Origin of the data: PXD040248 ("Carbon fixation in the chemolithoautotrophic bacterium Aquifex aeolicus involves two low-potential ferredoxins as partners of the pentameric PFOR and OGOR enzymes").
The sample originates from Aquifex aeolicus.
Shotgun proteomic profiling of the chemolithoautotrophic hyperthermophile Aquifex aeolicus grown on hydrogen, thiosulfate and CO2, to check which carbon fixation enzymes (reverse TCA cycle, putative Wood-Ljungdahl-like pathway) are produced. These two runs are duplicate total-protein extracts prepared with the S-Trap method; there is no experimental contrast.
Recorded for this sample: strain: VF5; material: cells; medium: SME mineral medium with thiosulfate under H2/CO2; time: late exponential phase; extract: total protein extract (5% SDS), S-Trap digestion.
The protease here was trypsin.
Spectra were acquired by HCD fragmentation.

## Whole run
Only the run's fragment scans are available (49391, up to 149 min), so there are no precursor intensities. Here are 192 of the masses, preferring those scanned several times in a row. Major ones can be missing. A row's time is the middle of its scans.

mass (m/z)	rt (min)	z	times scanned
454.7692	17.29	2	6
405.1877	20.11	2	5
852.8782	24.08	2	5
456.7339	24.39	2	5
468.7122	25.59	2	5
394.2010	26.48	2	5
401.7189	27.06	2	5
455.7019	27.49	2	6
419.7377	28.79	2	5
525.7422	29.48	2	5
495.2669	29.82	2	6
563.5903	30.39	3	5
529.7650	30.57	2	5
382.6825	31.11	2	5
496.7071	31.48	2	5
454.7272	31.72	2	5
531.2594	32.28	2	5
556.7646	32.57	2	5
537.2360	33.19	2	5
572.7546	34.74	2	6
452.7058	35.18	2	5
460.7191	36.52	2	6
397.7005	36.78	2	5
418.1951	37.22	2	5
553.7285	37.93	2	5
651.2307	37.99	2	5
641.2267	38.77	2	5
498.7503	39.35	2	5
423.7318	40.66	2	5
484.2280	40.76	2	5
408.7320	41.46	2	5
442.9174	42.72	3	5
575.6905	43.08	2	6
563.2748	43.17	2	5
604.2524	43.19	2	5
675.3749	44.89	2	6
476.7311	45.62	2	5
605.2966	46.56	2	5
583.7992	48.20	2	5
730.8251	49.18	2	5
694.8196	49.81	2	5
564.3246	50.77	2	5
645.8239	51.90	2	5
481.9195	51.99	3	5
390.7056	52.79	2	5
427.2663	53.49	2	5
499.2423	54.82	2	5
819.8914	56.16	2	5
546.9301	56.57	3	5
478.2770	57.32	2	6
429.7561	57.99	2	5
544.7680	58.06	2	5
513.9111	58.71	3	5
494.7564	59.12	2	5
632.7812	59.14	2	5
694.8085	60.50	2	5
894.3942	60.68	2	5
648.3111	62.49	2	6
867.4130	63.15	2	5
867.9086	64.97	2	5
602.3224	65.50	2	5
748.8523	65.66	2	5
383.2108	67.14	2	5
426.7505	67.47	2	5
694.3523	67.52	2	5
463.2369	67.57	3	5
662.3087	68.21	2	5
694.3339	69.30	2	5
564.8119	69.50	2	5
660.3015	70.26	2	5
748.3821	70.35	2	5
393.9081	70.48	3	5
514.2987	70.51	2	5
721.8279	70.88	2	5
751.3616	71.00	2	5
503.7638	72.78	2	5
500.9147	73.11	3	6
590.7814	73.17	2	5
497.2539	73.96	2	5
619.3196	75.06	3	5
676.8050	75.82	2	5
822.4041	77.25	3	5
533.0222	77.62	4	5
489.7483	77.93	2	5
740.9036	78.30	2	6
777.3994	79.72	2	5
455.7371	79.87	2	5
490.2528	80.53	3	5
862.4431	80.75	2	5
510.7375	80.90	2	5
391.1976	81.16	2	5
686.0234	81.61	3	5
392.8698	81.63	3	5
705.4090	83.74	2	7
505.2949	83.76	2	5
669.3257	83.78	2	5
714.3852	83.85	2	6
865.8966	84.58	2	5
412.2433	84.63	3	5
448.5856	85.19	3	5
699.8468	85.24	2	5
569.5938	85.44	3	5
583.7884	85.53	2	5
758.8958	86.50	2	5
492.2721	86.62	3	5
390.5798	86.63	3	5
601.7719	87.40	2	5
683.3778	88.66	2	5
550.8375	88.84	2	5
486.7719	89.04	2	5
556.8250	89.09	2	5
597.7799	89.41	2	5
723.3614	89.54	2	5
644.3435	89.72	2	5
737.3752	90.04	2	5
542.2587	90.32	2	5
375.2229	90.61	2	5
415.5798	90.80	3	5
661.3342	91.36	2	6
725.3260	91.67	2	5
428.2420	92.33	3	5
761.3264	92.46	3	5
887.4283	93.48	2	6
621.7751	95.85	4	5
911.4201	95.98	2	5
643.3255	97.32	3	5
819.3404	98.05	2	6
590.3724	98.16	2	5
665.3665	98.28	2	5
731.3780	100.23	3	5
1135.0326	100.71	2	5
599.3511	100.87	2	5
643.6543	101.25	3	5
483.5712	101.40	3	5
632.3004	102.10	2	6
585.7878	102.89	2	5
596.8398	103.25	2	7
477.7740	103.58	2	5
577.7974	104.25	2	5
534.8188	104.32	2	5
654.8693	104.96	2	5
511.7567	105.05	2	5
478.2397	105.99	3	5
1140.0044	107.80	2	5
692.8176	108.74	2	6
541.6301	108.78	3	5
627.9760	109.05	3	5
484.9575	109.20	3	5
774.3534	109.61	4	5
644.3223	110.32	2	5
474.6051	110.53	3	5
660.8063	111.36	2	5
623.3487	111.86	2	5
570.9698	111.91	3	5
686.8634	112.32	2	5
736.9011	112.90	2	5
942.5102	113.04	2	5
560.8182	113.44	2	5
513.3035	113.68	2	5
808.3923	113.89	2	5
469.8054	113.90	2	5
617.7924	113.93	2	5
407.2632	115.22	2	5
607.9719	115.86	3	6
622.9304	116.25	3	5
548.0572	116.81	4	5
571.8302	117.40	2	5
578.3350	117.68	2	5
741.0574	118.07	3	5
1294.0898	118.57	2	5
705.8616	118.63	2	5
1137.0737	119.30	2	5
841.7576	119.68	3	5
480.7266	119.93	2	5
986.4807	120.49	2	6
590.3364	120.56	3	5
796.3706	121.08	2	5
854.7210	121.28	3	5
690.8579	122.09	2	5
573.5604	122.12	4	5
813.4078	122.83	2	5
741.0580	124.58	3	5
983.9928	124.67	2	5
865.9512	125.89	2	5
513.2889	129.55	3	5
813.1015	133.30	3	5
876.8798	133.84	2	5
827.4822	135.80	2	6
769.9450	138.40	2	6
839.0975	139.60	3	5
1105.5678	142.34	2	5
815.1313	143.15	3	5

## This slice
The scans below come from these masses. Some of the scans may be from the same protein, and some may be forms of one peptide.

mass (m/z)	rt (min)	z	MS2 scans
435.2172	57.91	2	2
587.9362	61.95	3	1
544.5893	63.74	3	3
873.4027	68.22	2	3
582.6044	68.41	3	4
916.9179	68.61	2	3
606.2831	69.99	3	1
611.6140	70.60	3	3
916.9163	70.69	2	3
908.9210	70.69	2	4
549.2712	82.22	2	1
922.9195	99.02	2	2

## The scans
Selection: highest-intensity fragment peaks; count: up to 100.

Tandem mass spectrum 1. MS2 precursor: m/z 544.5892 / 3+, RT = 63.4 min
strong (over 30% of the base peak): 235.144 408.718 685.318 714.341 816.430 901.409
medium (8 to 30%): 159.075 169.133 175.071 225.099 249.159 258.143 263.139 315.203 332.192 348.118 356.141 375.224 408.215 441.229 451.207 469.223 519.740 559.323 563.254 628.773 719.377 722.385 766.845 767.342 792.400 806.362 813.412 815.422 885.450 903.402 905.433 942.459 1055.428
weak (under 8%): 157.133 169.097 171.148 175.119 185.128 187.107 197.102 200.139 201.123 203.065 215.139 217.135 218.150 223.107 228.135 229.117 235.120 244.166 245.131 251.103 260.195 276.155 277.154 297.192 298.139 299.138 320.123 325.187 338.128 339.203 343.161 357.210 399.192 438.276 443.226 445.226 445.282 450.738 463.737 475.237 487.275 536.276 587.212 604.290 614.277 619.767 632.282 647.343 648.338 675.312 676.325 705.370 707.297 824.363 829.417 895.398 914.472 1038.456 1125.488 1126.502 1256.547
Proposed peptides:
  VYLMSHPEEAC(cam)PAK, 99%
Source protein: Alkyl hydroperoxide reductase C (ahpC1, O66779)
Identified fragments:
m/z 200.139: y2-H2O
m/z 201.123: y2-NH3
m/z 218.150: y2
m/z 235.144: a2
m/z 245.131: b2-H2O
m/z 263.139: b2
m/z 297.192: y3-H2O
m/z 315.203: y3
m/z 338.128: int. MSH-H2O
m/z 356.141: int. MSH
m/z 451.207: y8++
m/z 469.223: int. LMSH
m/z 475.237: y4
m/z 519.740: y9++
m/z 563.254: y10++
m/z 587.212: int. PEEAC(cam)
m/z 619.767: y11-H2O++
m/z 628.773: y11++
m/z 675.312: y6
m/z 685.318: y12++
m/z 766.845: y13++
m/z 767.342: y13++ isotope
m/z 901.409: y8
m/z 1038.456: y9
m/z 1125.488: y10
m/z 1256.547: y11

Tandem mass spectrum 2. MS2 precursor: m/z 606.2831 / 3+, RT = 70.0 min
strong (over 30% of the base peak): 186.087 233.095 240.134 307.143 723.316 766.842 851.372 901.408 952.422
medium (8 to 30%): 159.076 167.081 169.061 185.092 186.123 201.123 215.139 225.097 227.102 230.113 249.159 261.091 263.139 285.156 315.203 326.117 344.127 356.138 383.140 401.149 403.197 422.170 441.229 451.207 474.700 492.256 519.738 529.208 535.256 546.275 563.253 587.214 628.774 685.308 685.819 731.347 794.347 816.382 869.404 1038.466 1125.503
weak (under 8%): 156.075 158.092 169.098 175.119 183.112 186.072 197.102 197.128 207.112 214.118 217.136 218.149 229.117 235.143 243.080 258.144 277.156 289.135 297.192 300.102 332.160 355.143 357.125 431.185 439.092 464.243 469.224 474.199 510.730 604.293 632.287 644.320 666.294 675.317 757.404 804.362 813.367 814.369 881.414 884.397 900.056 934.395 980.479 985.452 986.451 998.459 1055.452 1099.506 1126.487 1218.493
Compared with scan 1, this peptide measures about 185.08 Da heavier. Shared peaks include scan 1's y8++, y9, y9++, y10, y10++, y11++, y12++ and y13++.
Proposed peptides:
  ANVYLMSHPEEAC(cam)PAK, 99%
Source protein: Alkyl hydroperoxide reductase C (ahpC1, O66779)
Identified fragments:
m/z 158.092: a2
m/z 169.061: b2-NH3
m/z 186.087: b2
m/z 201.123: y2-NH3
m/z 218.149: y2
m/z 285.156: b3
m/z 297.192: y3-H2O
m/z 315.203: y3
m/z 356.138: int. MSH
m/z 451.207: y8++
m/z 469.224: int. LMSH
m/z 510.730: y9-H2O++
m/z 519.738: y9++
m/z 546.275: y5
m/z 563.253: y10++
m/z 587.214: int. PEEAC(cam)
m/z 628.774: y11++
m/z 675.317: y6
m/z 685.308: y12++
m/z 766.842: y13++
m/z 804.362: y7
m/z 816.382: y14++
m/z 901.408: y8
m/z 1038.466: y9
m/z 1125.503: y10
Probably co-isolated: EMTGAGMLDC(cam)K, 2+, precursor 606.76. Ions: b2 261.091, y2 307.143, y3 422.170, y4 535.256, y5 666.294, y6 723.316, y8 851.372, y9 952.422

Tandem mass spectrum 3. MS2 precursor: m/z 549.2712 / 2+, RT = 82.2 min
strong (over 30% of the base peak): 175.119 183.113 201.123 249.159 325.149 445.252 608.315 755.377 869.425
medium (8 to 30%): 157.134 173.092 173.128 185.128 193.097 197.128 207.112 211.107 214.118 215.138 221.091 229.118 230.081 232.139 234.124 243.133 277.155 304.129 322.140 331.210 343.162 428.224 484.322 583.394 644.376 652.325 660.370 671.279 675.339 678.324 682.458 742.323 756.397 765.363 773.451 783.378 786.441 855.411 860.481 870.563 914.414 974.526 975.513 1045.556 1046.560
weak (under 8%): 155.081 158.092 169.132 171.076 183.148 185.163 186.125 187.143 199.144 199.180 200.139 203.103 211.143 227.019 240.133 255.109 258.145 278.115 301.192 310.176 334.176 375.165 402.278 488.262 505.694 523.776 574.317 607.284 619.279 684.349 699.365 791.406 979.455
Proposed peptides:
  EVNFYNVGR, 99%
Source protein: Alkyl hydroperoxide reductase C (ahpC1, O66779)
Identified fragments:
m/z 158.092: y1-NH3
m/z 175.119: y1
m/z 201.123: a2
m/z 211.107: b2-H2O
m/z 229.118: b2
m/z 232.139: y2
m/z 325.149: b3-H2O
m/z 331.210: y3
m/z 343.162: b3
m/z 428.224: y4-NH3
m/z 445.252: y4
m/z 608.315: y5
m/z 755.377: y6
m/z 869.425: y7

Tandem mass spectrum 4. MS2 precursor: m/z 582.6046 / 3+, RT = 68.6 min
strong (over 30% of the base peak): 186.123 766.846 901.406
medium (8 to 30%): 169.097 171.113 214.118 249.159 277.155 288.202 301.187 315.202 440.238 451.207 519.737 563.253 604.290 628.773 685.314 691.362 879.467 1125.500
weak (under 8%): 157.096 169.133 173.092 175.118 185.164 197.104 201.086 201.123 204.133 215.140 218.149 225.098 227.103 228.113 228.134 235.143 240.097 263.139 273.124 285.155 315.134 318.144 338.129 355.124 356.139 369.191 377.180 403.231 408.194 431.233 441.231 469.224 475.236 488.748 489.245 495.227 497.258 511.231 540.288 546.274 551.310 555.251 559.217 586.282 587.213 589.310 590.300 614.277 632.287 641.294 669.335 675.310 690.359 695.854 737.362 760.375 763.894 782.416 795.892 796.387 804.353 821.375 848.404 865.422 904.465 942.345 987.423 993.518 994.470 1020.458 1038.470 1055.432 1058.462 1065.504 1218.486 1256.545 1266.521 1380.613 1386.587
Against scan 2, this peptide measures about 71.04 Da lighter. The peaks in common include that scan's y8++, y9, y9++, y10, y10++, y11++, y12++ and y13++. Shifted by that mass: scan 2's b3 to 214.118 (b2 here).
Proposed peptides:
  NVYLMSHPEEAC(cam)PAK, 99%
Source protein: Alkyl hydroperoxide reductase C (ahpC1, O66779)
Identified fragments:
m/z 169.097: int. PA
m/z 173.092: int. EA-CO
m/z 186.123: a2
m/z 197.104: int. SH-CO
m/z 201.086: int. EA
m/z 201.123: y2-NH3
m/z 214.118: b2
m/z 218.149: y2
m/z 225.098: int. SH
m/z 227.103: int. PE
m/z 235.143: int. VY-CO
m/z 249.159: int. YL-CO
m/z 263.139: int. VY
m/z 277.155: int. YL
m/z 315.202: y3
m/z 338.129: int. MSH-H2O
m/z 356.139: int. MSH
m/z 377.180: b3
m/z 408.194: int. YLM
m/z 451.207: y8++
m/z 469.224: int. LMSH
m/z 475.236: y4
m/z 495.227: int. YLMS
m/z 519.737: y9++
m/z 546.274: y5
m/z 563.253: y10++
m/z 587.213: int. PEEAC(cam)
m/z 628.773: y11++
m/z 675.310: y6
m/z 685.314: y12++
m/z 766.846: y13++
m/z 804.353: y7
m/z 901.406: y8
m/z 1020.458: y9-H2O
m/z 1038.470: y9
m/z 1125.500: y10
m/z 1256.545: y11

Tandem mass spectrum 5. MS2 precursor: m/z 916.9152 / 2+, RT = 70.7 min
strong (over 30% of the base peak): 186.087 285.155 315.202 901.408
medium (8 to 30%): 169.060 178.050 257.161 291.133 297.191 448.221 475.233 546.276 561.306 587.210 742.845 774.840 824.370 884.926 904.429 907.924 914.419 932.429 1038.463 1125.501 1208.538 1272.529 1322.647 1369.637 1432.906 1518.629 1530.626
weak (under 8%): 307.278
Relative to scan 2, this peptide measures about 15.99 Da heavier. Shared peaks include that scan's b2, b3, y3, y5, y8, y9 and y10. Shifted by that mass, divided by the ion's charge: that scan's y13++ to 774.840, y14++ to 824.370.
Proposed peptides:
  ANVYLM(ox)SHPEEAC(cam)PAK, 99%
Source protein: Alkyl hydroperoxide reductase C (ahpC1, O66779)
Identified fragments:
m/z 169.060: b2-NH3
m/z 186.087: b2
m/z 257.161: a3
m/z 285.155: b3
m/z 297.191: y3-H2O
m/z 315.202: y3
m/z 448.221: b4
m/z 475.233: y4
m/z 546.276: y5
m/z 561.306: b5
m/z 587.210: int. PEEAC(cam)
m/z 742.845: y13-CH4SO++
m/z 774.840: y13++
m/z 824.370: y14++
m/z 901.408: y8
m/z 904.429: a8
m/z 907.924: precursor-H2O++
m/z 914.419: b8-H2O
m/z 932.429: b8
m/z 1038.463: y9
m/z 1125.501: y10
m/z 1208.538: y11-CH4SO
m/z 1272.529: y11
m/z 1518.629: b13

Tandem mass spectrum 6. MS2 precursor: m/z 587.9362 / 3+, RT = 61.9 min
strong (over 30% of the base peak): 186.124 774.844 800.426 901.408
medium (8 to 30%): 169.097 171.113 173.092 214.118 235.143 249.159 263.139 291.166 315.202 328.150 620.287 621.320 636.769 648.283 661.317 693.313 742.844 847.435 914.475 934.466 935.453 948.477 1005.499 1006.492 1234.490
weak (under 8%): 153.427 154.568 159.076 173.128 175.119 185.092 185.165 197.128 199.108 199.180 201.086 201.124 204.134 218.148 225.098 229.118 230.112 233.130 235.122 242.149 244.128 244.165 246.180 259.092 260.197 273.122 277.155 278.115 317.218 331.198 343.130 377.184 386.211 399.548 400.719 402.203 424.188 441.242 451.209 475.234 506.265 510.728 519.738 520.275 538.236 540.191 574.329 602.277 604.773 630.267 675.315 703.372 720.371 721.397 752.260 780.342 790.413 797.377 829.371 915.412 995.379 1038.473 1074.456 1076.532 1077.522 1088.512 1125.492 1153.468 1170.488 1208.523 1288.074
Against scan 4, this peptide measures about 15.99 Da heavier. The peaks in common include scan 4's y3, y4, y6, y8, y8++, y9, y9++ and y10. Shifted by that mass, divided by the ion's charge: scan 4's y11++ to 636.769, y12++ to 693.313, y13++ to 774.844.
Proposed peptides:
  NVYLM(ox)SHPEEAC(cam)PAK, 99%
Source protein: Alkyl hydroperoxide reductase C (ahpC1, O66779)
Identified fragments:
m/z 186.124: a2
m/z 201.124: y2-NH3
m/z 214.118: b2
m/z 218.148: y2
m/z 315.202: y3
m/z 377.184: b3
m/z 424.188: int. YLM(ox)
m/z 451.209: y8++
m/z 475.234: y4
m/z 510.728: y9-H2O++
m/z 519.738: y9++
m/z 604.773: y11-CH4SO++
m/z 636.769: y11++
m/z 661.317: y12-CH4SO++
m/z 675.315: y6
m/z 693.313: y12++
m/z 742.844: y13-CH4SO++
m/z 774.844: y13++
m/z 901.408: y8
m/z 1038.473: y9
m/z 1125.492: y10

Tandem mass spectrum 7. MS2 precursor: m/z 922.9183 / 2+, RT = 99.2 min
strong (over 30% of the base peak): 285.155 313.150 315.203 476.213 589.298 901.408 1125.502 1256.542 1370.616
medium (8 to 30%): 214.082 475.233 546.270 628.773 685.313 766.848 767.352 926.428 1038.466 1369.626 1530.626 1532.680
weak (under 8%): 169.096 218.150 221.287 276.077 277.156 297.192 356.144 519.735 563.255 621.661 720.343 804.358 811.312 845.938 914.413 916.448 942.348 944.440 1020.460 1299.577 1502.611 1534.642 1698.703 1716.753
Compared with scan 2, the neutral mass is about 27.99 Da heavier. Recurring here: scan 2's y8, y9, y9++, y10, y10++, y11++, y12++ and y13++. Moved by the same mass: scan 2's b2 to 214.082, b3 to 313.150.
Proposed peptides:
  (fo)-ANVYLMSHPEEAC(cam)PAK, 90%
Source protein: Alkyl hydroperoxide reductase C (ahpC1, O66779)
Identified fragments:
m/z 169.096: int. PA
m/z 214.082: b2
m/z 218.150: y2
m/z 277.156: int. YL
m/z 285.155: a3
m/z 297.192: y3-H2O
m/z 313.150: b3
m/z 315.203: y3
m/z 356.144: int. PEE
m/z 475.233: y4
m/z 476.213: b4
m/z 519.735: y9++
m/z 546.270: y5
m/z 563.255: y10++
m/z 589.298: b5
m/z 628.773: y11++
m/z 685.313: y12++
m/z 720.343: b6
m/z 766.848: y13++
m/z 767.352: y13++ isotope
m/z 804.358: y7
m/z 901.408: y8
m/z 914.413: precursor-NH3++
m/z 926.428: b8-H2O
m/z 944.440: b8
m/z 1020.460: y9-H2O
m/z 1038.466: y9
m/z 1125.502: y10
m/z 1256.542: y11
m/z 1299.577: b11
m/z 1369.626: y12
m/z 1370.616: b12
m/z 1530.626: b13
m/z 1532.680: y13

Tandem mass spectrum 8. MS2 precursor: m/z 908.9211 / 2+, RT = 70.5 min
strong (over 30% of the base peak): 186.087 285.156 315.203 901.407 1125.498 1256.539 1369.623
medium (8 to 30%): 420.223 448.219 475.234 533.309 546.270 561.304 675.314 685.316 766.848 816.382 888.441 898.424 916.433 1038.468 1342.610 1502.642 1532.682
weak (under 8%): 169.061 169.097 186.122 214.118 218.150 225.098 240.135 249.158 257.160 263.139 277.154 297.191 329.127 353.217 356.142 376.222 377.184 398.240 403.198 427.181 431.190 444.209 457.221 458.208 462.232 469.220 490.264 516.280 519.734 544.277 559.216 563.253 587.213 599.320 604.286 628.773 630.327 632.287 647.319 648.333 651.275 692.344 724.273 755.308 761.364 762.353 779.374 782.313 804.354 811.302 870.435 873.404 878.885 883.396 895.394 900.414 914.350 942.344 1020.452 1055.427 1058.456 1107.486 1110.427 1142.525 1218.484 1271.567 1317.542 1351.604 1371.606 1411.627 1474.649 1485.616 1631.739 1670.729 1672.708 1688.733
The same neutral mass as scan 2, at another charge. Recurring here: scan 2's y9, y9++, y10, y10++, y11++, y12++, y13++ and y14++.
Proposed peptides:
  ANVYLMSHPEEAC(cam)PAK, 99%
Source protein: Alkyl hydroperoxide reductase C (ahpC1, O66779)
Identified fragments:
m/z 169.061: b2-NH3
m/z 169.097: int. PA
m/z 186.087: b2
m/z 186.122: int. NV-CO
m/z 214.118: int. NV
m/z 218.150: y2
m/z 225.098: int. SH
m/z 249.158: int. YL-CO
m/z 257.160: a3
m/z 263.139: int. VY
m/z 277.154: int. YL
m/z 285.156: b3
m/z 297.191: y3-H2O
m/z 315.203: y3
m/z 329.127: int. AC(cam)P
m/z 376.222: int. VYL
m/z 377.184: int. NVY
m/z 420.223: a4
m/z 427.181: int. PEEA
m/z 431.190: b4-NH3
m/z 448.219: b4
m/z 457.221: y4-H2O
m/z 458.208: y4-NH3
m/z 469.220: int. LMSH
m/z 475.234: y4
m/z 490.264: int. NVYL
m/z 519.734: y9++
m/z 533.309: a5
m/z 544.277: b5-NH3
m/z 546.270: y5
m/z 561.304: b5
m/z 563.253: y10++
m/z 587.213: int. PEEAC(cam)
m/z 628.773: y11++
m/z 675.314: y6
m/z 685.316: y12++
m/z 692.344: b6
m/z 761.364: b7-H2O
m/z 762.353: b7-NH3
m/z 766.848: y13++
m/z 779.374: b7
m/z 804.354: y7
m/z 816.382: y14++
m/z 873.404: y15++
m/z 883.396: y8-H2O
m/z 888.441: a8
m/z 898.424: b8-H2O
m/z 900.414: precursor-NH3++
m/z 901.407: y8
m/z 916.433: b8
m/z 1020.452: y9-H2O
m/z 1038.468: y9
m/z 1107.486: y10-H2O
m/z 1125.498: y10
m/z 1142.525: b10
m/z 1256.539: y11
m/z 1271.567: b11
m/z 1342.610: b12
m/z 1351.604: y12-H2O
m/z 1369.623: y12
m/z 1474.649: a13
m/z 1485.616: b13-NH3
m/z 1502.642: b13
m/z 1532.682: y13
m/z 1670.729: b15

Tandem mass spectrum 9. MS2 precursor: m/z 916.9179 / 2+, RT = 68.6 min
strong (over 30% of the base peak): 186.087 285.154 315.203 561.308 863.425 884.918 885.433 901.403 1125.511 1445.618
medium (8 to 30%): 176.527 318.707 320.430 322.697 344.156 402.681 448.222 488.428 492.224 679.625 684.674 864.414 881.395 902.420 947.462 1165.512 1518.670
The same precursor as scan 5, but 2 min earlier. The peaks in common include scan 5's b2, b3, b4, b5, y3, y8 and y10.
Proposed peptides:
  ANVYLM(ox)SHPEEAC(cam)PAK, 99%
Source protein: Alkyl hydroperoxide reductase C (ahpC1, O66779)
Identified fragments:
m/z 186.087: b2
m/z 285.154: b3
m/z 315.203: y3
m/z 448.222: b4
m/z 561.308: b5
m/z 881.395: y15++
m/z 884.918: precursor-CH4SO++
m/z 901.403: y8
m/z 1125.511: y10

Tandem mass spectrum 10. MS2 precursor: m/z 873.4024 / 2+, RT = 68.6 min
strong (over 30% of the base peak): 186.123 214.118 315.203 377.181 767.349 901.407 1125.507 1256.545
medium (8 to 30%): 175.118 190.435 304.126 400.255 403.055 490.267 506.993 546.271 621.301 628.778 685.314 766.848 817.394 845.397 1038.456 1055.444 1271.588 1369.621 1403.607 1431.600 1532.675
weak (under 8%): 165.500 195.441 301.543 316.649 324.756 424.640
The same neutral mass as scan 4, in a different charge state and at about the same time. Shared peaks include scan 4's y5, y8, y9, y10, y11, y11++, y12++ and y13++.
Proposed peptides:
  NVYLMSHPEEAC(cam)PAK, 99%
Source protein: Alkyl hydroperoxide reductase C (ahpC1, O66779)
Identified fragments:
m/z 186.123: a2
m/z 214.118: b2
m/z 315.203: y3
m/z 377.181: b3
m/z 490.267: b4
m/z 546.271: y5
m/z 621.301: b5
m/z 628.778: y11++
m/z 685.314: y12++
m/z 766.848: y13++
m/z 767.349: y13++ isotope
m/z 845.397: b7
m/z 901.407: y8
m/z 1038.456: y9
m/z 1125.507: y10
m/z 1256.545: y11
m/z 1369.621: y12
m/z 1403.607: a12
m/z 1431.600: b12
m/z 1532.675: y13

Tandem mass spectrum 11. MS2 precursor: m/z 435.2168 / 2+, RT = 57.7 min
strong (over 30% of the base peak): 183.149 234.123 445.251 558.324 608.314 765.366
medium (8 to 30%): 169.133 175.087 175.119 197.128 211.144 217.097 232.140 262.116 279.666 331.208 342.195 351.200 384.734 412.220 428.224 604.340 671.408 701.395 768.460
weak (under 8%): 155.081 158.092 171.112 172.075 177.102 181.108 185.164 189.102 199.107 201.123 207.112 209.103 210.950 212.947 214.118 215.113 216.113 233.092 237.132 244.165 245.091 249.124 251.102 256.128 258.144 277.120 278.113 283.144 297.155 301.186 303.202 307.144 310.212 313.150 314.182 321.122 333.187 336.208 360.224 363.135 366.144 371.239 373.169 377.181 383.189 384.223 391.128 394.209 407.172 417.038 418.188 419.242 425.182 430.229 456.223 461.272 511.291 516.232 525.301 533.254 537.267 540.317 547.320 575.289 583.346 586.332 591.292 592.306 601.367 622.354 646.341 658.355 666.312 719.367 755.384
Relative to scan 3, the neutral mass is about 228.11 Da lighter. Shared peaks include that scan's y1, y2, y3, y4, y5 and y6.
Proposed peptides:
  NFYNVGR, 99%
Source protein: Alkyl hydroperoxide reductase C (ahpC1, O66779)
Identified fragments:
m/z 158.092: y1-NH3
m/z 175.119: y1
m/z 215.113: y2-NH3
m/z 232.140: y2
m/z 234.123: a2
m/z 245.091: b2-NH3
m/z 262.116: b2
m/z 314.182: y3-NH3
m/z 331.208: y3
m/z 377.181: int. YNV
m/z 407.172: b3-H2O
m/z 425.182: b3
m/z 428.224: y4-NH3
m/z 445.251: y4
m/z 591.292: y5-NH3
m/z 608.314: y5
m/z 755.384: y6

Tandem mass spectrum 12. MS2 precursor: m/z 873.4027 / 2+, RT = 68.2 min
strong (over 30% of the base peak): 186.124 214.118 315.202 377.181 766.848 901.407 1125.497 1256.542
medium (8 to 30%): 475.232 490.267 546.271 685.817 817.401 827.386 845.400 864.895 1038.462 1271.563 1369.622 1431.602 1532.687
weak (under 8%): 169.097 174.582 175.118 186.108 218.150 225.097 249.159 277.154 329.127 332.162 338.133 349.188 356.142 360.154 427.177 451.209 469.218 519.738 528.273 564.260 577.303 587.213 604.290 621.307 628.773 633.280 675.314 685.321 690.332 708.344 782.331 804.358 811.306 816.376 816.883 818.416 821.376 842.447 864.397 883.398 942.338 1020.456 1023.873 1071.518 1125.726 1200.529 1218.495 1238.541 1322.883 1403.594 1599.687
The same precursor as scan 10 and at about the same time. Recurring here: scan 10's y9, y10, y11, y11++, y12, y12++, y13 and y13++.
Proposed peptides:
  NVYLMSHPEEAC(cam)PAK, 99%
Source protein: Alkyl hydroperoxide reductase C (ahpC1, O66779)
Identified fragments:
m/z 169.097: int. PA
m/z 186.124: a2
m/z 214.118: b2
m/z 218.150: y2
m/z 225.097: int. SH
m/z 249.159: int. YL-CO
m/z 277.154: int. YL
m/z 315.202: y3
m/z 329.127: int. AC(cam)P
m/z 332.162: int. LMS
m/z 338.133: int. PEE-H2O
m/z 349.188: a3
m/z 356.142: int. PEE
m/z 360.154: b3-NH3
m/z 377.181: b3
m/z 451.209: y8++
m/z 475.232: y4
m/z 490.267: b4
m/z 519.738: y9++
m/z 546.271: y5
m/z 587.213: int. PEEAC(cam)
m/z 621.307: b5
m/z 628.773: y11++
m/z 675.314: y6
m/z 685.321: y12++
m/z 685.817: y12++ isotope
m/z 690.332: b6-H2O
m/z 708.344: b6
m/z 766.848: y13++
m/z 804.358: y7
m/z 816.376: y14++
m/z 816.883: y14++ isotope
m/z 817.401: a7
m/z 827.386: b7-H2O
m/z 845.400: b7
m/z 864.397: precursor-H2O++
m/z 864.895: precursor-NH3++
m/z 883.398: y8-H2O
m/z 901.407: y8
m/z 1020.456: y9-H2O
m/z 1038.462: y9
m/z 1125.497: y10
m/z 1200.529: b10
m/z 1238.541: y11-H2O
m/z 1256.542: y11
m/z 1271.563: b11
m/z 1369.622: y12
m/z 1431.602: b12
m/z 1532.687: y13
m/z 1599.687: b14

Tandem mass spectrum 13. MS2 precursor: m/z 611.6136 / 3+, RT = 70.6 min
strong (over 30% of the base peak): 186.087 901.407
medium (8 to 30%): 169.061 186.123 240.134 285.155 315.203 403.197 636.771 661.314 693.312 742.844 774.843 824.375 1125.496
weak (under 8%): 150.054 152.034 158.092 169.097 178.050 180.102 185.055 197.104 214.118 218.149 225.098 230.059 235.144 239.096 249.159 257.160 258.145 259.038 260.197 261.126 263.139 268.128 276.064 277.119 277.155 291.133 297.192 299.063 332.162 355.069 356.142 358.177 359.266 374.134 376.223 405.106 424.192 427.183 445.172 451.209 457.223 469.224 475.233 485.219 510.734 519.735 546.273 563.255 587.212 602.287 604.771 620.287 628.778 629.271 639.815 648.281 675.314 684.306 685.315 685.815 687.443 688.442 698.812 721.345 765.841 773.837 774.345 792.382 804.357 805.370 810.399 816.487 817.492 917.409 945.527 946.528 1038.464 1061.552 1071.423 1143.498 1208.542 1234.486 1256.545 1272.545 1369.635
Same neutral mass as scan 9, in a different charge state, but 2 min later. Shared peaks include that scan's b2, b3, y3, y8 and y10.
Proposed peptides:
  ANVYLM(ox)SHPEEAC(cam)PAK, 99%
Source protein: Alkyl hydroperoxide reductase C (ahpC1, O66779)
Identified fragments:
m/z 158.092: a2
m/z 169.061: b2-NH3
m/z 169.097: int. PA
m/z 186.087: b2
m/z 186.123: int. NV-CO
m/z 197.104: int. SH-CO
m/z 214.118: int. NV
m/z 218.149: y2
m/z 225.098: int. SH
m/z 235.144: int. VY-CO
m/z 249.159: int. YL-CO
m/z 257.160: a3
m/z 261.126: int. LM(ox)
m/z 263.139: int. VY
m/z 268.128: b3-NH3
m/z 277.155: int. YL
m/z 285.155: b3
m/z 297.192: y3-H2O
m/z 315.203: y3
m/z 376.223: int. VYL
m/z 424.192: int. YLM(ox)
m/z 427.183: int. PEEA
m/z 451.209: y8++
m/z 457.223: y4-H2O
m/z 475.233: y4
m/z 485.219: int. LM(ox)SH
m/z 510.734: y9-H2O++
m/z 519.735: y9++
m/z 546.273: y5
m/z 563.255: y10++
m/z 587.212: int. PEEAC(cam)
m/z 604.771: y11-CH4SO++
m/z 636.771: y11++
m/z 661.314: y12-CH4SO++
m/z 675.314: y6
m/z 684.306: y12-H2O++
m/z 693.312: y12++
m/z 742.844: y13-CH4SO++
m/z 765.841: y13-H2O++
m/z 774.843: y13++
m/z 792.382: y14-CH4SO++
m/z 804.357: y7
m/z 824.375: y14++
m/z 901.407: y8
m/z 1038.464: y9
m/z 1125.496: y10
m/z 1208.542: y11-CH4SO
m/z 1272.545: y11

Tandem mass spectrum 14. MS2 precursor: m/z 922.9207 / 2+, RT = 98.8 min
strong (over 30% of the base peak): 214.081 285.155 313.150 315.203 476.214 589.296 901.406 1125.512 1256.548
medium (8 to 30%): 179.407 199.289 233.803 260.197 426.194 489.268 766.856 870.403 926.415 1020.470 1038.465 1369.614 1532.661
Same precursor as scan 7 and at about the same time. Shared peaks include that scan's y3, y8, y9, y10, y11, y12, y13 and y13++.
Proposed peptides:
  (fo)-ANVYLMSHPEEAC(cam)PAK, 90%
Source protein: Alkyl hydroperoxide reductase C (ahpC1, O66779)
Identified fragments:
m/z 214.081: b2
m/z 285.155: a3
m/z 313.150: b3
m/z 315.203: y3
m/z 476.214: b4
m/z 589.296: b5
m/z 766.856: y13++
m/z 901.406: y8
m/z 926.415: b8-H2O
m/z 1020.470: y9-H2O
m/z 1038.465: y9
m/z 1125.512: y10
m/z 1256.548: y11
m/z 1369.614: y12
m/z 1532.661: y13

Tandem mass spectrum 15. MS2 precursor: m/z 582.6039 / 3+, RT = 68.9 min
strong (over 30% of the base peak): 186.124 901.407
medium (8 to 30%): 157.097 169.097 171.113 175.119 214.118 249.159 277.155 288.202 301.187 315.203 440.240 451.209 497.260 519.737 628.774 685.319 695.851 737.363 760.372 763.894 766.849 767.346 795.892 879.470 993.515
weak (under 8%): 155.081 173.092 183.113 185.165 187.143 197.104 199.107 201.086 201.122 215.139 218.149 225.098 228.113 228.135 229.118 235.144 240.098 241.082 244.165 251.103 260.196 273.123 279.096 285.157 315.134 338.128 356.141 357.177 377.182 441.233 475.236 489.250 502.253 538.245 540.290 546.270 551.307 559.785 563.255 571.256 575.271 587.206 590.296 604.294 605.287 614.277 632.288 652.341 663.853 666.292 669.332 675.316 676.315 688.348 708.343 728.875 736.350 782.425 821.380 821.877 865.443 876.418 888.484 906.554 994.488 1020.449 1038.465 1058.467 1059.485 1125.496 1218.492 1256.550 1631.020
The same neutral mass as scan 10, at another charge and at about the same time. The peaks in common include scan 10's y5, y8, y9, y10, y11, y11++, y12++ and y13++.
Proposed peptides:
  NVYLMSHPEEAC(cam)PAK, 99%
Source protein: Alkyl hydroperoxide reductase C (ahpC1, O66779)
Identified fragments:
m/z 186.124: a2
m/z 201.122: y2-NH3
m/z 214.118: b2
m/z 218.149: y2
m/z 315.203: y3
m/z 338.128: int. MSH-H2O
m/z 356.141: int. MSH
m/z 377.182: b3
m/z 451.209: y8++
m/z 475.236: y4
m/z 519.737: y9++
m/z 546.270: y5
m/z 563.255: y10++
m/z 628.774: y11++
m/z 675.316: y6
m/z 676.315: y12-H2O++
m/z 685.319: y12++
m/z 708.343: b6
m/z 766.849: y13++
m/z 767.346: y13++ isotope
m/z 901.407: y8
m/z 1020.449: y9-H2O
m/z 1038.465: y9
m/z 1125.496: y10
m/z 1256.550: y11

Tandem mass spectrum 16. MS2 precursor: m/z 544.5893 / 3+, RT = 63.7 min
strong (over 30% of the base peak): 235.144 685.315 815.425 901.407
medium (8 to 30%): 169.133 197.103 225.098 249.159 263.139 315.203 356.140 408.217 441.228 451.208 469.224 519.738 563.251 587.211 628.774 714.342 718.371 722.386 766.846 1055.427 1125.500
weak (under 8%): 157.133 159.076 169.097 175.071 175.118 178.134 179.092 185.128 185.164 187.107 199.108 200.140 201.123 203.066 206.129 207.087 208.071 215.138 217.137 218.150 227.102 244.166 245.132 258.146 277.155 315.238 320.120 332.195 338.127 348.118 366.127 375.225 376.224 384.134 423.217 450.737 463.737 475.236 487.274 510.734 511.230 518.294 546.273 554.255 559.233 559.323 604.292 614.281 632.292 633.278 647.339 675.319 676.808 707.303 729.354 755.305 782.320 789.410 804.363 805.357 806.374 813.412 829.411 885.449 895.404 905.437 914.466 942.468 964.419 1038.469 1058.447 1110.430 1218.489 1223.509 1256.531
Same precursor as scan 1 and at about the same time. Recurring here: that scan's y9, y9++, y10, y10++, y11, y11++, y12++ and y13++.
Proposed peptides:
  VYLMSHPEEAC(cam)PAK, 99%
Source protein: Alkyl hydroperoxide reductase C (ahpC1, O66779)
Identified fragments:
m/z 169.097: int. PA
m/z 197.103: int. SH-CO
m/z 199.108: int. PE-CO
m/z 200.140: y2-H2O
m/z 201.123: y2-NH3
m/z 207.087: int. SH-H2O
m/z 218.150: y2
m/z 225.098: int. SH
m/z 227.102: int. PE
m/z 235.144: a2
m/z 245.132: b2-H2O
m/z 249.159: int. YL-CO
m/z 263.139: b2
m/z 277.155: int. YL
m/z 315.203: y3
m/z 338.127: int. MSH-H2O
m/z 356.140: int. MSH
m/z 376.224: b3
m/z 451.208: y8++
m/z 469.224: int. LMSH
m/z 475.236: y4
m/z 510.734: y9-H2O++
m/z 511.230: y9-NH3++
m/z 519.738: y9++
m/z 546.273: y5
m/z 554.255: y10-H2O++
m/z 563.251: y10++
m/z 587.211: int. PEEAC(cam)
m/z 628.774: y11++
m/z 675.319: y6
m/z 676.808: y12-NH3++
m/z 685.315: y12++
m/z 766.846: y13++
m/z 804.363: y7
m/z 901.407: y8
m/z 1038.469: y9
m/z 1125.500: y10
m/z 1256.531: y11

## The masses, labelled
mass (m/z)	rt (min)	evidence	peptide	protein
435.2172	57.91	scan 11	NFYNVGR	ahpC1
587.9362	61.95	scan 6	NVYLM(ox)SHPEEAC(cam)PAK	ahpC1
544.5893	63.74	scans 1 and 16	VYLMSHPEEAC(cam)PAK	ahpC1
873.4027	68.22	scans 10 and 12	NVYLMSHPEEAC(cam)PAK	ahpC1
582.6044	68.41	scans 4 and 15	NVYLMSHPEEAC(cam)PAK	ahpC1
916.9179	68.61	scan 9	ANVYLM(ox)SHPEEAC(cam)PAK	ahpC1
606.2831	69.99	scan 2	ANVYLMSHPEEAC(cam)PAK	ahpC1
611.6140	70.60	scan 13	ANVYLM(ox)SHPEEAC(cam)PAK	ahpC1
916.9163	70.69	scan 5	ANVYLM(ox)SHPEEAC(cam)PAK	ahpC1
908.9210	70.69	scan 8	ANVYLMSHPEEAC(cam)PAK	ahpC1
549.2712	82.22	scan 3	EVNFYNVGR	ahpC1
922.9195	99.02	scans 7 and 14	(fo)-ANVYLMSHPEEAC(cam)PAK	ahpC1

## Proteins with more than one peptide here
- Scans 1, 2, 3, 4, 5, 6, 7, 8, 9, 10, 11, 12, 13, 14, 15 and 16: 5 peptides of Alkyl hydroperoxide reductase C (ahpC1, O66779). These scans cover residues 153-161 and 172-187 of its 211 residues.